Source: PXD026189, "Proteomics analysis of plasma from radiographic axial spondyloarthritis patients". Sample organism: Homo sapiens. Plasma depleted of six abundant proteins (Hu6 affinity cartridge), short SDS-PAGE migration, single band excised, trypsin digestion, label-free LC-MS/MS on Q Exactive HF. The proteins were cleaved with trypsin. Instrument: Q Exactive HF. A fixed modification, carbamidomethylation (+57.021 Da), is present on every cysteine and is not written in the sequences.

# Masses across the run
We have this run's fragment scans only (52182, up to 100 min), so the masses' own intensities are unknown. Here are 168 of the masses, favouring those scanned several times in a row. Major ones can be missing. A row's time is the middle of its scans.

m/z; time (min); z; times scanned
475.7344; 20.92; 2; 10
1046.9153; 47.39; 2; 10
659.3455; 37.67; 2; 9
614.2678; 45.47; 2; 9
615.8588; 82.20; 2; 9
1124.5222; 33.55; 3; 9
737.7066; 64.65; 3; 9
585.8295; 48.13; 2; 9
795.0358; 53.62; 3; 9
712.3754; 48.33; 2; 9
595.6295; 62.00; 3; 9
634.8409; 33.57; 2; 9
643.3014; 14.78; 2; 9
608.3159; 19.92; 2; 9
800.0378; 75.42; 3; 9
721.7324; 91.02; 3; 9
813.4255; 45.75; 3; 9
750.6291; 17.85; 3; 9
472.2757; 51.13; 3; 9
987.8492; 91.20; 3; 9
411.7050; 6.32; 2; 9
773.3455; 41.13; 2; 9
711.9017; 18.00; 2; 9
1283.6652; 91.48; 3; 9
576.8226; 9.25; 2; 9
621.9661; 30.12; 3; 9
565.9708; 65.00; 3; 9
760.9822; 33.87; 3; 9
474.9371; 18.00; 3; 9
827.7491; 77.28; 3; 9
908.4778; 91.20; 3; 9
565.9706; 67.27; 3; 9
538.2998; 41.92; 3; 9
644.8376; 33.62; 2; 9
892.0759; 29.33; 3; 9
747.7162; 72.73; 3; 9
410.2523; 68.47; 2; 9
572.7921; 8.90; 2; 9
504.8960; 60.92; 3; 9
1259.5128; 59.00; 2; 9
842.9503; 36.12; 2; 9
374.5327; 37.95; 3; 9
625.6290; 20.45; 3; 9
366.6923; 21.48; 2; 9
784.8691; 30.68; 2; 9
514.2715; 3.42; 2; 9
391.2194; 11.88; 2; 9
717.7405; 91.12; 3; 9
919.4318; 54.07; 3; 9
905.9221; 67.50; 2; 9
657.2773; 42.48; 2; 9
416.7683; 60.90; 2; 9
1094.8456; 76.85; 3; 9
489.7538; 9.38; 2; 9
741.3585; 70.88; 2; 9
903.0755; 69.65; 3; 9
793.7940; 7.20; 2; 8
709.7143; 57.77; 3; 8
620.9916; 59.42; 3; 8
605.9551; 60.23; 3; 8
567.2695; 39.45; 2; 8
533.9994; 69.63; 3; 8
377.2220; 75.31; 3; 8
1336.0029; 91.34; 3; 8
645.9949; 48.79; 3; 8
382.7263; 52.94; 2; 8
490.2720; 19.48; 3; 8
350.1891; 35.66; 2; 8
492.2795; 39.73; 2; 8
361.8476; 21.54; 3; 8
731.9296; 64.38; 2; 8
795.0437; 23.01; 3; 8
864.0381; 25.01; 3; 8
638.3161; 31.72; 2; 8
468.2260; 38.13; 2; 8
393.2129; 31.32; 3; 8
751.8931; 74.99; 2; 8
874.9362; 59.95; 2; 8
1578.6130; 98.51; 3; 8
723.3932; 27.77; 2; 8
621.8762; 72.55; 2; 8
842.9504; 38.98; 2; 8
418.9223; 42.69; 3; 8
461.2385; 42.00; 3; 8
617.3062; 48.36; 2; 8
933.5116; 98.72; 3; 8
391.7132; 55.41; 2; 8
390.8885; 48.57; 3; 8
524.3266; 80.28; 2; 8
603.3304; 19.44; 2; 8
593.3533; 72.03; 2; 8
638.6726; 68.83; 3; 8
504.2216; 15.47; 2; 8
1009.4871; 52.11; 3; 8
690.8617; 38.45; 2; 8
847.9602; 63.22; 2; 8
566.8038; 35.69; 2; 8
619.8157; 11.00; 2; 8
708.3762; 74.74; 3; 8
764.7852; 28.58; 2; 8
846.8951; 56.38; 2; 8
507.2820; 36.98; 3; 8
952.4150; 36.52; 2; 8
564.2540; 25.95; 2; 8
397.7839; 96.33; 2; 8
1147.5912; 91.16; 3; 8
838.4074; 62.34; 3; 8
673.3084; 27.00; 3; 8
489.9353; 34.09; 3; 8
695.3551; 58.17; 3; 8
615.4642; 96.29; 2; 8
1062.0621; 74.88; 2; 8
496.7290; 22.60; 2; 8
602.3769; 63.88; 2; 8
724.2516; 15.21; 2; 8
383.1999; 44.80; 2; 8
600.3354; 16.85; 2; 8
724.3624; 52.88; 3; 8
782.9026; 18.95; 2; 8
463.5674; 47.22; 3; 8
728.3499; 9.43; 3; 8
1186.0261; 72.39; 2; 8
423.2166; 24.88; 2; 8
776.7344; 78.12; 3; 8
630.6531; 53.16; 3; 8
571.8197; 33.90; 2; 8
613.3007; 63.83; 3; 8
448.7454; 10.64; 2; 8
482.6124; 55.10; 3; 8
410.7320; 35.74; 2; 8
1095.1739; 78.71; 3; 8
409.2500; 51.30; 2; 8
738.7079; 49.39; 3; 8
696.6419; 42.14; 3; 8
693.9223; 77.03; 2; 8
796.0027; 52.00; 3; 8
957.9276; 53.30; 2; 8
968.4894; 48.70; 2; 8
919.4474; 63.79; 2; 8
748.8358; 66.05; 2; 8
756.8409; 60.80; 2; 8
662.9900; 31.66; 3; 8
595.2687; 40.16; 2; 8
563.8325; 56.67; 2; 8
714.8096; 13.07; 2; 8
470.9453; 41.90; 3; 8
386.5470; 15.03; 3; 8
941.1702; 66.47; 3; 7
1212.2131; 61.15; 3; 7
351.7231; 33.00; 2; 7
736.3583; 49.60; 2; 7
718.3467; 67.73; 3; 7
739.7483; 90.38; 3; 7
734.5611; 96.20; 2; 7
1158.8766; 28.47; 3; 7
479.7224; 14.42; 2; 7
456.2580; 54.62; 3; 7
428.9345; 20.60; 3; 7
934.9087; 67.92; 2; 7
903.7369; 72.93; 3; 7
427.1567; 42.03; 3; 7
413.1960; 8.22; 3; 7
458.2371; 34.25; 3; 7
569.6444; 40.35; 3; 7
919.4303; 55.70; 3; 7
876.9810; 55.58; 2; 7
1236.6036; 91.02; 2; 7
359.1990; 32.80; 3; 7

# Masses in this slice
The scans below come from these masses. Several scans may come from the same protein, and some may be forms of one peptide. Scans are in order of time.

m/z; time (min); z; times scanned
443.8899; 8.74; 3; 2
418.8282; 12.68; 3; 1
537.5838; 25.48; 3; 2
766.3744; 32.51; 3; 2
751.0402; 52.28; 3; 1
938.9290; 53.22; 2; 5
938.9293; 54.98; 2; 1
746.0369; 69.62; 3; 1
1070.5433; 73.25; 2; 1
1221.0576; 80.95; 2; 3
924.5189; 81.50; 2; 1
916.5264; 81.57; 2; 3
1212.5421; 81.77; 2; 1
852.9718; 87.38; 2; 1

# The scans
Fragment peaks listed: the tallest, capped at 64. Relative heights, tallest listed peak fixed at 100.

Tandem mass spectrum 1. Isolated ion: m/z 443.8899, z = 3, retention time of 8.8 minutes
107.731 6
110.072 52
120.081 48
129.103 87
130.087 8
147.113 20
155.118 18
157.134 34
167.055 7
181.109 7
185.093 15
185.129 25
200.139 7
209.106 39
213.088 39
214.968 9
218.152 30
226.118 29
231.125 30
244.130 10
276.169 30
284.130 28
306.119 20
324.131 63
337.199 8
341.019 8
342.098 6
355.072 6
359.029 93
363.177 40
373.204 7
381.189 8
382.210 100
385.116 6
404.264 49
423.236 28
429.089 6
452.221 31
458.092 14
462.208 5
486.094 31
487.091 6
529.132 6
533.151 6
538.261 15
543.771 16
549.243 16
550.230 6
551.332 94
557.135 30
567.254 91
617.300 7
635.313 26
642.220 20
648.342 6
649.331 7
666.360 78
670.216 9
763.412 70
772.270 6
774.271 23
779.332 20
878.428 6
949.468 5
Sequence: DKHADPDFTRK
Confidence: 0.99
Alternatives: none
Peaks accounted for: 382.210 is y6²⁺, 551.332 is y4, 567.254 is b5, 129.103 is y1-H2O, 666.360 is y5, 763.412 is y6, 324.131 is internal HAD, 110.072 is immonium H, 404.264 is y3, 120.081 is immonium F, 363.177 is b3-H2O, 213.088 is internal DP, 452.221 is b4, 276.169 is y4²⁺, 226.118 is b2-H2O, 284.130 is b5²⁺, 147.113 is y1, 779.332 is b7, 543.771 is y9²⁺, 549.243 is b5-H2O, 185.093 is internal DP-CO, 244.130 is b2, 381.189 is b3, 130.087 is y1-NH3, 337.199 is internal KHA, 373.204 is y6-H2O²⁺, 649.331 is y5-NH3, 550.230 is b5-NH3, 648.342 is y5-H2O, 949.468 is y8

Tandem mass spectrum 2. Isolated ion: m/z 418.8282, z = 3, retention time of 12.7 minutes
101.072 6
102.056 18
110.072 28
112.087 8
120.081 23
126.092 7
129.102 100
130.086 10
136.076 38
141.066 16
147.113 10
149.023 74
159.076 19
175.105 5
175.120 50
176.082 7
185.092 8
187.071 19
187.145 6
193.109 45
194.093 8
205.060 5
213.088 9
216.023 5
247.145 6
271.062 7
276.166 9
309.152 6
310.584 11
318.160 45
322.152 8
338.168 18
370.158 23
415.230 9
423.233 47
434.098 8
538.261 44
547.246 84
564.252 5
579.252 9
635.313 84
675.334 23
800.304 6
Sequence: DKHADPDFTR with an iron(III) ion in place of three protons (+52.911 Da) (unlocalised)
Confidence: 0.90
Alternatives: none
Peaks accounted for: 635.313 is y5, 149.023 is b2²⁺, 175.120 is y1, 423.233 is y3, 318.160 is y5²⁺, 538.261 is y4, 110.072 is immonium H, 120.081 is immonium F, 159.076 is internal AD-CO, 187.071 is internal AD, 310.584 is b5²⁺, 276.166 is y2, 213.088 is internal DP, 112.087 is immonium R-NH3, 185.092 is internal DP-CO, 434.098 is b3, 309.152 is y5-H2O²⁺

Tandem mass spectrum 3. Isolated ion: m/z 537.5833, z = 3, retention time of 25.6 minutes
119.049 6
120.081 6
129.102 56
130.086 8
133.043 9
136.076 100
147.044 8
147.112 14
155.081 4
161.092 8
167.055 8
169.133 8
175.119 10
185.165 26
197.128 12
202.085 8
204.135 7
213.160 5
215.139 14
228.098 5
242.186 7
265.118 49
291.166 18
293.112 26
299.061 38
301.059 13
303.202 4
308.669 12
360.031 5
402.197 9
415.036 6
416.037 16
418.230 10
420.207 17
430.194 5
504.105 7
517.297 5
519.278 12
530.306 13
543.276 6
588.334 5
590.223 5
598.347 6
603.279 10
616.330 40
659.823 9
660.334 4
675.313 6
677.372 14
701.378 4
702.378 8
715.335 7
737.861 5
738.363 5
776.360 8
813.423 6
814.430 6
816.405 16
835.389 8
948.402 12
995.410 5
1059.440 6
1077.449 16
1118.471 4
Sequence: YEIKEGDCPVQ[Deamidated]SGK
Confidence: 0.99
Alternatives: none
Peaks accounted for: 136.076 is immonium Y, 129.102 is y1-H2O, 265.118 is a2, 616.330 is y6, 293.112 is b2, 291.166 is y3, 420.207 is y4, 1077.449 is y10, 147.112 is y1, 519.278 is y5, 948.402 is y9, 308.669 is y6²⁺, 197.128 is internal PV, 603.279 is y11²⁺, 402.197 is y4-H2O, 659.823 is y12²⁺, 133.043 is immonium C(cam), 130.086 is y1-NH3, 169.133 is internal PV-CO, 776.360 is y7, 835.389 is b7, 204.135 is y2, 242.186 is internal IK, 715.335 is y13-H2O²⁺, 1059.440 is y10-H2O, 995.410 is b8, 430.194 is internal KEGD

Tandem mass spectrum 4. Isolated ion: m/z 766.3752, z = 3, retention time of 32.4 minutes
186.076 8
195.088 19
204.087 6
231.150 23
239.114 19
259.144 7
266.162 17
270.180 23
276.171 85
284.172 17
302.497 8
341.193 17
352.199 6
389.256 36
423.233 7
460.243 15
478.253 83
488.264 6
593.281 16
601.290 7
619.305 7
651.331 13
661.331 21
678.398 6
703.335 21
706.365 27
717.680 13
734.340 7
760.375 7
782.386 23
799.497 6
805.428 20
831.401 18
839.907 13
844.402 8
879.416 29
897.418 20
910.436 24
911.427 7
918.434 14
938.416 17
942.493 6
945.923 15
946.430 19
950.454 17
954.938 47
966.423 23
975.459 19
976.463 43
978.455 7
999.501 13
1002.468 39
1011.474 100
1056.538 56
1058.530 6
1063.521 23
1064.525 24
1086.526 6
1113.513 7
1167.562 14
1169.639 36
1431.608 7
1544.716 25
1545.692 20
Sequence: FKLDDDLEHQGGHVLDHGHK
Confidence: 0.99
Alternatives: none
Peaks accounted for: 1011.474 is y18²⁺, 276.171 is b2, 478.253 is y4, 1056.538 is y10, 954.938 is y17²⁺, 976.463 is b8, 1002.468 is y18-H2O²⁺, 389.256 is b3, 706.365 is y6, 910.436 is b16²⁺, 782.386 is y14²⁺, 661.331 is y12²⁺, 805.428 is y7, 897.418 is y16²⁺, 946.430 is y17-NH3²⁺, 195.088 is internal GH, 831.401 is y15-NH3²⁺, 341.193 is y3, 284.172 is y2, 266.162 is y2-H2O, 593.281 is y5, 460.243 is y4-H2O, 945.923 is y17-H2O²⁺, 1167.562 is y11-NH3, 839.907 is y15²⁺, 999.501 is y9, 844.402 is b15-NH3²⁺, 1113.513 is b9, 601.290 is b5-H2O, 734.340 is b6, 619.305 is b5, 760.375 is precursor-H2O³⁺, 259.144 is b2-NH3, 942.493 is y8

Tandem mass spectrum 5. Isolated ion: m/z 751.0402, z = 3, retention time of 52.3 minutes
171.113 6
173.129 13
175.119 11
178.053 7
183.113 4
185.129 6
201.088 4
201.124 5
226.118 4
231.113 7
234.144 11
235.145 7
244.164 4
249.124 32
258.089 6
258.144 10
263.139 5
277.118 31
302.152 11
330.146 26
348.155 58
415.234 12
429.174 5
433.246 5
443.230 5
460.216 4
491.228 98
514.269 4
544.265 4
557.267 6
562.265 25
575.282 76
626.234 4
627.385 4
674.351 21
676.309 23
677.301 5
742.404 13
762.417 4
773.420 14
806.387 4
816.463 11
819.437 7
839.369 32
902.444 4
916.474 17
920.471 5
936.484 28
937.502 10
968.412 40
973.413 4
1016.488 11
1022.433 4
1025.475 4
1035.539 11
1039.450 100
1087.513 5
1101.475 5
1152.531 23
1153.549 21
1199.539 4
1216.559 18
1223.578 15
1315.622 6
Sequence: KLGQSLDCNAEVYVVPW[Oxidation]EK
Confidence: 0.70
Alternatives: none
Peaks accounted for: 575.282 is y4, 936.484 is y7, 674.351 is y5, 1216.559 is b11, 773.420 is y6, 742.404 is b7, 1035.539 is y8, 1016.488 is b9, 258.144 is y2-H2O, 557.267 is y4-H2O, 1315.622 is b12, 1087.513 is b10, 429.174 is internal PW[Oxidation]E, 1199.539 is b11-NH3, 902.444 is b8, 627.385 is b6, 544.265 is b10²⁺, 460.216 is y3-H2O

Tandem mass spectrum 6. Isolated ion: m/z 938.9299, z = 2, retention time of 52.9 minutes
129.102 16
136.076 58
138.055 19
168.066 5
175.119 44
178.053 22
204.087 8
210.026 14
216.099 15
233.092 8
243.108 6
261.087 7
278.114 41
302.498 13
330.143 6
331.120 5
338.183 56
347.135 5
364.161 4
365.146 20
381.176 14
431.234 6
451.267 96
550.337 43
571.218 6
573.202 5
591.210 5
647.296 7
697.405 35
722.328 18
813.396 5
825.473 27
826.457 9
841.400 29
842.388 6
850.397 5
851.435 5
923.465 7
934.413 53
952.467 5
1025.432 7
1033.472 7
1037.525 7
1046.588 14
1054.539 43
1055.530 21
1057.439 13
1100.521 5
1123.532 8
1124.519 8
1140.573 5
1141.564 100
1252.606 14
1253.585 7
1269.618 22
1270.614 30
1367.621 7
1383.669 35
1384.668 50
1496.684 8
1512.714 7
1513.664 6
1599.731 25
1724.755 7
Sequence: YNSQNQ[Deamidated]SNNQ[Deamidated]FVLYR
Confidence: 0.15
Alternatives: YNSQN[Deamidated]QSNNQ[Deamidated]FVLYR (confidence 0.15); YNSQN[Deamidated]QSNN[Deamidated]QFVLYR (confidence 0.15); YNSQNQ[Deamidated]SNN[Deamidated]QFVLYR (confidence 0.15)
The fragments leave the site open.
Peaks accounted for under the best match: 1141.564 is y9, 451.267 is y3, 136.076 is immonium Y, 338.183 is y2, 1384.668 is y11, 175.119 is y1, 1054.539 is y8, 550.337 is y4, 278.114 is b2, 697.405 is y5, 1270.614 is y10, 1599.731 is y13, 365.146 is b3, 216.099 is internal SQ, 1252.606 is y10-H2O, 826.457 is y6, 1253.585 is y10-NH3, 1367.621 is y11-NH3, 1512.714 is y12, 261.087 is b2-NH3, 923.465 is y7-NH3, 243.108 is internal QN, 330.143 is internal NSQ, 347.135 is b3-H2O

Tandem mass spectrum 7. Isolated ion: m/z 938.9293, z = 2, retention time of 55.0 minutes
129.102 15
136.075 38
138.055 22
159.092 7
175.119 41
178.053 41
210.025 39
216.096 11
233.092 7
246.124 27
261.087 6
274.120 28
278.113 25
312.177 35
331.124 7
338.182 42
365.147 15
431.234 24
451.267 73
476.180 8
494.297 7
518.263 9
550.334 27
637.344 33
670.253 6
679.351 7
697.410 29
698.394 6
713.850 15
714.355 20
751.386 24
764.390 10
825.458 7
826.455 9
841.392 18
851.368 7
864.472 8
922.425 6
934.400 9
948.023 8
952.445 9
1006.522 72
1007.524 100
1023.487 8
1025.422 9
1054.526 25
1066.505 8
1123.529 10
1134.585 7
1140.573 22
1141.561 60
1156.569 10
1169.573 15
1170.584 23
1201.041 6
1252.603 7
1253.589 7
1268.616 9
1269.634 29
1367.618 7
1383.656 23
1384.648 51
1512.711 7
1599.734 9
Sequence: YNSQN[Deamidated]QSNN[Deamidated]QFVLYR
Confidence: 0.35
Alternatives: YNSQN[Deamidated]QSNNQ[Deamidated]FVLYR (confidence 0.25); YNSQN[Deamidated]QSN[Deamidated]NQFVLYR (confidence 0.15); YNSQ[Deamidated]NQSNN[Deamidated]QFVLYR (confidence 0.05)
The fragments leave the site open.
Peaks accounted for under the best match: 451.267 is y3, 1141.561 is y9, 1384.648 is y11, 338.182 is y2, 175.119 is y1, 136.075 is immonium Y, 1269.634 is y10, 697.410 is y5, 550.334 is y4, 278.113 is b2, 1054.526 is y8, 365.147 is b3, 1599.734 is y13, 476.180 is b4-NH3, 1512.711 is y12, 1367.618 is y11-NH3, 825.458 is y6, 331.124 is internal SQN[Deamidated], 1252.603 is y10-NH3, 261.087 is b2-NH3

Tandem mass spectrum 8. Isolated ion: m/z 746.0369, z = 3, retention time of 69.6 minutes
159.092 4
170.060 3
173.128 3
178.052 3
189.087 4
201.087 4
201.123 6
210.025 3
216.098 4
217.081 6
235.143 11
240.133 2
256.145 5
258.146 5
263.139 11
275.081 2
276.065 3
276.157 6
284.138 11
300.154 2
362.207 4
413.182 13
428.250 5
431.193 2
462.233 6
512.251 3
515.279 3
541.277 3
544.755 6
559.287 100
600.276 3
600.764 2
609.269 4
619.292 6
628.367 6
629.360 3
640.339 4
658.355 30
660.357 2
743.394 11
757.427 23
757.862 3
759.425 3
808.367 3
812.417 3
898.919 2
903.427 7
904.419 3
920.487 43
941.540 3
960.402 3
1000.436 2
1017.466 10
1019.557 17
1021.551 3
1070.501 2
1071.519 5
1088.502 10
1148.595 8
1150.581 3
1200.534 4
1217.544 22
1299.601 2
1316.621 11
Sequence: KLGQ[Deamidated]SLDCNAEVYVVPWEK
Confidence: 0.95
Alternatives: none
Peaks accounted for: 559.287 is y4, 920.487 is y7, 658.355 is y5, 757.427 is y6, 1217.544 is b11, 1019.557 is y8, 413.182 is internal PWE, 235.143 is internal VY-CO, 1316.621 is b12, 743.394 is b7, 284.138 is internal PW, 263.139 is internal VY, 1088.502 is b10, 1017.466 is b9, 1148.595 is y9, 903.427 is b8, 628.367 is b6, 462.233 is y3, 276.157 is y2, 544.755 is b10²⁺, 201.123 is internal SL, 217.081 is internal Q[Deamidated]S, 428.250 is b4, 258.146 is b5²⁺, 256.145 is internal PW-CO, 609.269 is b11²⁺, 189.087 is internal Q[Deamidated]S-CO, 159.092 is immonium W, 362.207 is internal VYV, 640.339 is y5-H2O, 201.087 is internal AE, 276.065 is internal DC, 541.277 is y4-H2O, 600.276 is b11-H2O²⁺, 512.251 is internal VPWE, 173.128 is internal SL-CO, 515.279 is b5, 1070.501 is b10-H2O, 1000.436 is b9-NH3, 275.081 is internal CN, 600.764 is b11-NH3²⁺, 1299.601 is b12-NH3, 300.154 is internal LGQ[Deamidated]

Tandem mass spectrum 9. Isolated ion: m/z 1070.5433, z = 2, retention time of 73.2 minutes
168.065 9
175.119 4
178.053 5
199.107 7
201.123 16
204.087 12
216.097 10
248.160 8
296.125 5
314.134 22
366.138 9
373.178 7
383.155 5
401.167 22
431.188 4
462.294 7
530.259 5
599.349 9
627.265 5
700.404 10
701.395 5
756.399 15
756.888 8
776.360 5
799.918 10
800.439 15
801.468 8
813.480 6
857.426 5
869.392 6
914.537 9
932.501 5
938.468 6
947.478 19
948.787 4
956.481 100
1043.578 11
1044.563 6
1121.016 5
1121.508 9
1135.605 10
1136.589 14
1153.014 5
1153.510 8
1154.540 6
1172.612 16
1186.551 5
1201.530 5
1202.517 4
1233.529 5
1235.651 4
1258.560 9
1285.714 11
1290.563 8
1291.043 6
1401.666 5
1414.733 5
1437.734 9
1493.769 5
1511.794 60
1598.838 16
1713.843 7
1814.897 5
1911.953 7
Sequence: DIPTN[Deamidated]SPELEETLTHTITK
Confidence: 0.99
Alternatives: none
Peaks accounted for: 956.481 is y17²⁺, 1511.794 is y13, 314.134 is internal PTN[Deamidated], 401.167 is internal PTN[Deamidated]S, 947.478 is y17-H2O²⁺, 1172.612 is y10, 1598.838 is y14, 201.123 is a2, 756.399 is y13²⁺, 1043.578 is y9, 1285.714 is y11, 700.404 is y6, 799.918 is y14²⁺, 914.537 is y8, 599.349 is y5, 248.160 is y2, 1713.843 is y15, 199.107 is internal PT, 462.294 is y4, 1911.953 is y17, 813.480 is y7, 857.426 is y15²⁺, 1414.733 is y12, 1493.769 is y13-H2O, 627.265 is internal PTN[Deamidated]SPE, 296.125 is internal PTN[Deamidated]-H2O, 1814.897 is y16

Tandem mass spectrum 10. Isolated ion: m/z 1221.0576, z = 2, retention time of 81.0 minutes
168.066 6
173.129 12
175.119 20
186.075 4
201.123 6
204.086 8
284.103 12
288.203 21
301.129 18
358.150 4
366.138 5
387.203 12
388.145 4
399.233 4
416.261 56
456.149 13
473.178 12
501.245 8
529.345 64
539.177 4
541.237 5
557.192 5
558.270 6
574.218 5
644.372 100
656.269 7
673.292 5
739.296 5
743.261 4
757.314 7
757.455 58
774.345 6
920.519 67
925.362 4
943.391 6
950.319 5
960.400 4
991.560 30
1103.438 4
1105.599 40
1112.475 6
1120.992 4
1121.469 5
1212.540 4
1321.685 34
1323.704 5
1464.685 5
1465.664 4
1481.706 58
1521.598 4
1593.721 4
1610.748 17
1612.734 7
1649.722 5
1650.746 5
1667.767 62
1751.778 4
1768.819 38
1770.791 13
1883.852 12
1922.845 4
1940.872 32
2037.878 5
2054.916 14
Sequence: SLWNGDTGECTDNAYIDIQLR
Confidence: 0.99
Alternatives: none
Peaks accounted for: 644.372 is y5, 920.519 is y7, 529.345 is y4, 1667.767 is y14, 1481.706 is y12, 757.455 is y6, 416.261 is y3, 1105.599 is y9, 1768.819 is y15, 1321.685 is y11, 1940.872 is y17, 991.560 is y8, 288.203 is y2, 175.119 is y1, 301.129 is internal WN, 1610.748 is y13, 2054.916 is y18, 173.129 is a2, 473.178 is internal WNGD, 387.203 is b3, 1883.852 is y16, 501.245 is b4, 757.314 is b7-NH3, 656.269 is b6-NH3, 201.123 is b2, 774.345 is b7, 558.270 is b5, 1112.475 is y19-NH3²⁺, 1650.746 is y14-NH3, 1464.685 is y12-NH3, 541.237 is b5-NH3, 673.292 is b6, 2037.878 is y18-NH3, 1593.721 is y13-NH3, 960.400 is b9, 1751.778 is y15-NH3, 1120.992 is y19²⁺, 399.233 is y3-NH3, 388.145 is internal NGDT, 1922.845 is y17-H2O, 358.150 is internal WNG, 1521.598 is b14, 1212.540 is precursor-NH3²⁺

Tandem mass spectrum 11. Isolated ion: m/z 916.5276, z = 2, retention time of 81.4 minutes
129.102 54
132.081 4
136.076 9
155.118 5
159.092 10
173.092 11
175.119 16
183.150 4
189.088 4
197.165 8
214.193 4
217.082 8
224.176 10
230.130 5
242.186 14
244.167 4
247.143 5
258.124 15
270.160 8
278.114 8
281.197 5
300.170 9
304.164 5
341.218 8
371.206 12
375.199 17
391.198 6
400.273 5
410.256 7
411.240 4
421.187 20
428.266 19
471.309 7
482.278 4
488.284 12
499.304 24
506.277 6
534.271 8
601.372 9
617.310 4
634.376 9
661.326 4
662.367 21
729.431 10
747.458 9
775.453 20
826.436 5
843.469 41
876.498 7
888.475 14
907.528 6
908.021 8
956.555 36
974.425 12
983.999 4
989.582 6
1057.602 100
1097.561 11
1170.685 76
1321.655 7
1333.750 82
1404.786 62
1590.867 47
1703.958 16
Sequence: KLWAYLTINQLLAER
Confidence: 0.99
Alternatives: none
Peaks accounted for: 1057.602 is y9, 1333.750 is y11, 1170.685 is y10, 1404.786 is y12, 1590.867 is y13, 843.469 is y7, 956.555 is y8, 499.304 is b4, 662.367 is b5, 775.453 is b6, 421.187 is internal WAY, 428.266 is b3, 375.199 is y3, 1703.958 is y14, 175.119 is y1, 258.124 is internal WA, 242.186 is b2, 488.284 is y4, 371.206 is internal LWA, 159.092 is immonium W, 729.431 is y6, 224.176 is b2-H2O, 300.170 is internal LW, 747.458 is a6, 634.376 is a5, 601.372 is y5, 136.076 is immonium Y, 908.021 is precursor-NH3²⁺, 534.271 is internal LWAY, 876.498 is b7, 471.309 is a4, 410.256 is b3-H2O, 907.528 is precursor-H2O²⁺, 989.582 is b8, 826.436 is y7-NH3, 400.273 is a3, 304.164 is y2, 230.130 is internal WA-CO, 411.240 is b3-NH3, 482.278 is b4-NH3, 214.193 is a2

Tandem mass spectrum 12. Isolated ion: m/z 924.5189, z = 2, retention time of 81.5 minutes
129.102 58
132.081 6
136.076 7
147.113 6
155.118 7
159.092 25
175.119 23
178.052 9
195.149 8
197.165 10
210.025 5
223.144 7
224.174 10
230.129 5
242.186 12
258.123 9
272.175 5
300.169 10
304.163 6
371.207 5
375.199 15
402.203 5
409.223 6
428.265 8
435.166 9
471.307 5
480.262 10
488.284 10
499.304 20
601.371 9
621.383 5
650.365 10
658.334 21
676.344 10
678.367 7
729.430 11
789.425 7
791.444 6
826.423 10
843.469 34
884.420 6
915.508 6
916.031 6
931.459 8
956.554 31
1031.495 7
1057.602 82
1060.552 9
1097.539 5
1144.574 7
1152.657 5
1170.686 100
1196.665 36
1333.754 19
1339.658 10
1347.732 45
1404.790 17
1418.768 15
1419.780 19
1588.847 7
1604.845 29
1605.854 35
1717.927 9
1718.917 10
Compared with scan 11, the neutral mass is about 15.98 Da heavier. Shared peaks include scan 11's y5, y6, y7, y8, y9, y10, y11 and y12. Moved by the same mass: that scan's b6 to 791.444.
Sequence: KLW[Oxidation]AYLTINQLLAER
Confidence: 0.75
Alternatives: none
Peaks accounted for: 1170.686 is y10, 1057.602 is y9, 843.469 is y7, 956.554 is y8, 159.092 is immonium W, 175.119 is y1, 1333.754 is y11, 1404.790 is y12, 375.199 is y3, 242.186 is b2, 729.430 is y6, 488.284 is y4, 650.365 is a5, 224.174 is b2-H2O, 601.371 is y5, 1588.847 is y13-H2O, 136.076 is immonium Y, 678.367 is b5, 791.444 is b6, 915.508 is precursor-H2O²⁺, 304.163 is y2

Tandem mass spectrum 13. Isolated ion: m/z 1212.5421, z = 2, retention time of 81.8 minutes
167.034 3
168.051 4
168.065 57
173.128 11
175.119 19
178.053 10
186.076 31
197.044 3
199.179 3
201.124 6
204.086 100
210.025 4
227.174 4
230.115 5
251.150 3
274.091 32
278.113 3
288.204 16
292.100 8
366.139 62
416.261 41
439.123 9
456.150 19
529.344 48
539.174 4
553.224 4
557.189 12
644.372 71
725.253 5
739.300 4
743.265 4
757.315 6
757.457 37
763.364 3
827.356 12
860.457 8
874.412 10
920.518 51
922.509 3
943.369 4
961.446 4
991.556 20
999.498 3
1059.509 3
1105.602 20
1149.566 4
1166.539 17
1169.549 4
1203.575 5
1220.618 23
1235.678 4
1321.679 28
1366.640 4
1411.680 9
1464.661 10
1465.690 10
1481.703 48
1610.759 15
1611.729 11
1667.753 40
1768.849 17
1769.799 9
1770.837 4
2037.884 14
Compared with scan 10, this peptide measures about 17.03 Da lighter. The peaks in common include scan 10's y6, y7, y8, y9, y11, y12, y13 and y14. Moved by the same mass: scan 10's b7 to 757.315, b9 to 943.369, y18 to 2037.884.
Sequence: SLWN[Ammonia-loss]GDTGECTDNAYIDIQLR
Confidence: 0.70
Alternatives: none
Peaks accounted for: 644.372 is y5, 920.518 is y7, 529.344 is y4, 1481.703 is y12, 416.261 is y3, 1667.753 is y14, 757.457 is y6, 1321.679 is y11, 1220.618 is y10, 991.556 is y8, 1105.602 is y9, 456.150 is internal WN[Ammonia-loss]GD, 175.119 is y1, 288.204 is y2, 1610.759 is y13, 2037.884 is y18, 173.128 is a2, 1464.661 is y12-NH3, 201.124 is b2, 757.315 is b7, 943.369 is b9, 739.300 is b7-H2O

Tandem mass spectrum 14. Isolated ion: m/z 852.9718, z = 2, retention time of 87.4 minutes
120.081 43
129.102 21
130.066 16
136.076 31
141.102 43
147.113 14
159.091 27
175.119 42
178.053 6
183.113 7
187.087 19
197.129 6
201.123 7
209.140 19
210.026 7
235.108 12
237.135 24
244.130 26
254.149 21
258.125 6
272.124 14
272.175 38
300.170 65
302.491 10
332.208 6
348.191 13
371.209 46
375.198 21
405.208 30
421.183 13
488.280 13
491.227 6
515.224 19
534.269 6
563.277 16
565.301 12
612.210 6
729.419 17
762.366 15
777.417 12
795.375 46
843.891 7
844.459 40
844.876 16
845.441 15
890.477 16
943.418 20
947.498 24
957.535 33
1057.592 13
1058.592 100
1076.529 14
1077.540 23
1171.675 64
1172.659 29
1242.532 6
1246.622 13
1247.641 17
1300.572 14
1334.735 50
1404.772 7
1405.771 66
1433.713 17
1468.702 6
Relative to scan 11, the neutral mass is about 127.11 Da lighter. Shared peaks include scan 11's y1, y3, y4 and y6.
Sequence: LWAYLTIN[Deamidated]QLLAER
Confidence: 0.90
Alternatives: LWAYLTINQ[Deamidated]LLAER (confidence 0.05)
The fragments leave the site open.
Peaks accounted for under the best match: 1058.592 is y9, 1405.771 is y12, 300.170 is b2, 1171.675 is y10, 1334.735 is y11, 371.209 is b3, 175.119 is y1, 844.459 is y7, 272.175 is a2, 957.535 is y8, 136.076 is immonium Y, 159.091 is immonium W, 375.198 is y3, 729.419 is y6, 348.191 is internal AYL, 488.280 is y4, 235.108 is internal AY, 258.125 is internal WA, 534.269 is b4

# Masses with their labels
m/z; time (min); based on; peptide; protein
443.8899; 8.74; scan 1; DKHADPDFTRK; ITIH2
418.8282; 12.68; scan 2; DKHADPDFTR with an iron(III) ion in place of three protons (+52.911 Da) (unlocalised); ITIH2
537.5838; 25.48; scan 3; YEIKEGDCPVQ[Deamidated]SGK; KNG1
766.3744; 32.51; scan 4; FKLDDDLEHQGGHVLDHGHK; KNG1
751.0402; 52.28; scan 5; KLGQSLDCNAEVYVVPW[Oxidation]EK (uncertain); KNG1, if the peptide is right
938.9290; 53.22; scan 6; YNSQNQ[Deamidated]SNNQ[Deamidated]FVLYR (only a guess); KNG1, if the peptide is right
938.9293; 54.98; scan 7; YNSQN[Deamidated]QSNN[Deamidated]QFVLYR (site uncertain); KNG1
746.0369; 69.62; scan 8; KLGQ[Deamidated]SLDCNAEVYVVPWEK; KNG1
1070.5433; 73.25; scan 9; DIPTN[Deamidated]SPELEETLTHTITK; KNG1
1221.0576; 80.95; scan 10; SLWNGDTGECTDNAYIDIQLR; KNG1
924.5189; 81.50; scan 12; KLW[Oxidation]AYLTINQLLAER (uncertain); ITIH2, if the peptide is right
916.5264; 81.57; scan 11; KLWAYLTINQLLAER; ITIH2
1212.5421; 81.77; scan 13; SLWN[Ammonia-loss]GDTGECTDNAYIDIQLR (uncertain); KNG1, if the peptide is right
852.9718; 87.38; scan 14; LWAYLTIN[Deamidated]QLLAER (site uncertain); ITIH2

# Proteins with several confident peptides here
- Scans 1, 2, 11 and 14: 4 peptides of Inter-alpha-trypsin inhibitor heavy chain H2 (ITIH2, P19823). These scans cover residues 572-596 of its 946 residues. Scan 12 may belong here too.
- Scans 3, 4, 7, 8, 9 and 10: 6 peptides of Kininogen-1 (KNG1, P01042). These scans cover residues 44-58, 76-89, 220-240, 270-288, 344-362 and 477-496 of its 644 residues. Scans 5, 6 and 13 may belong here too.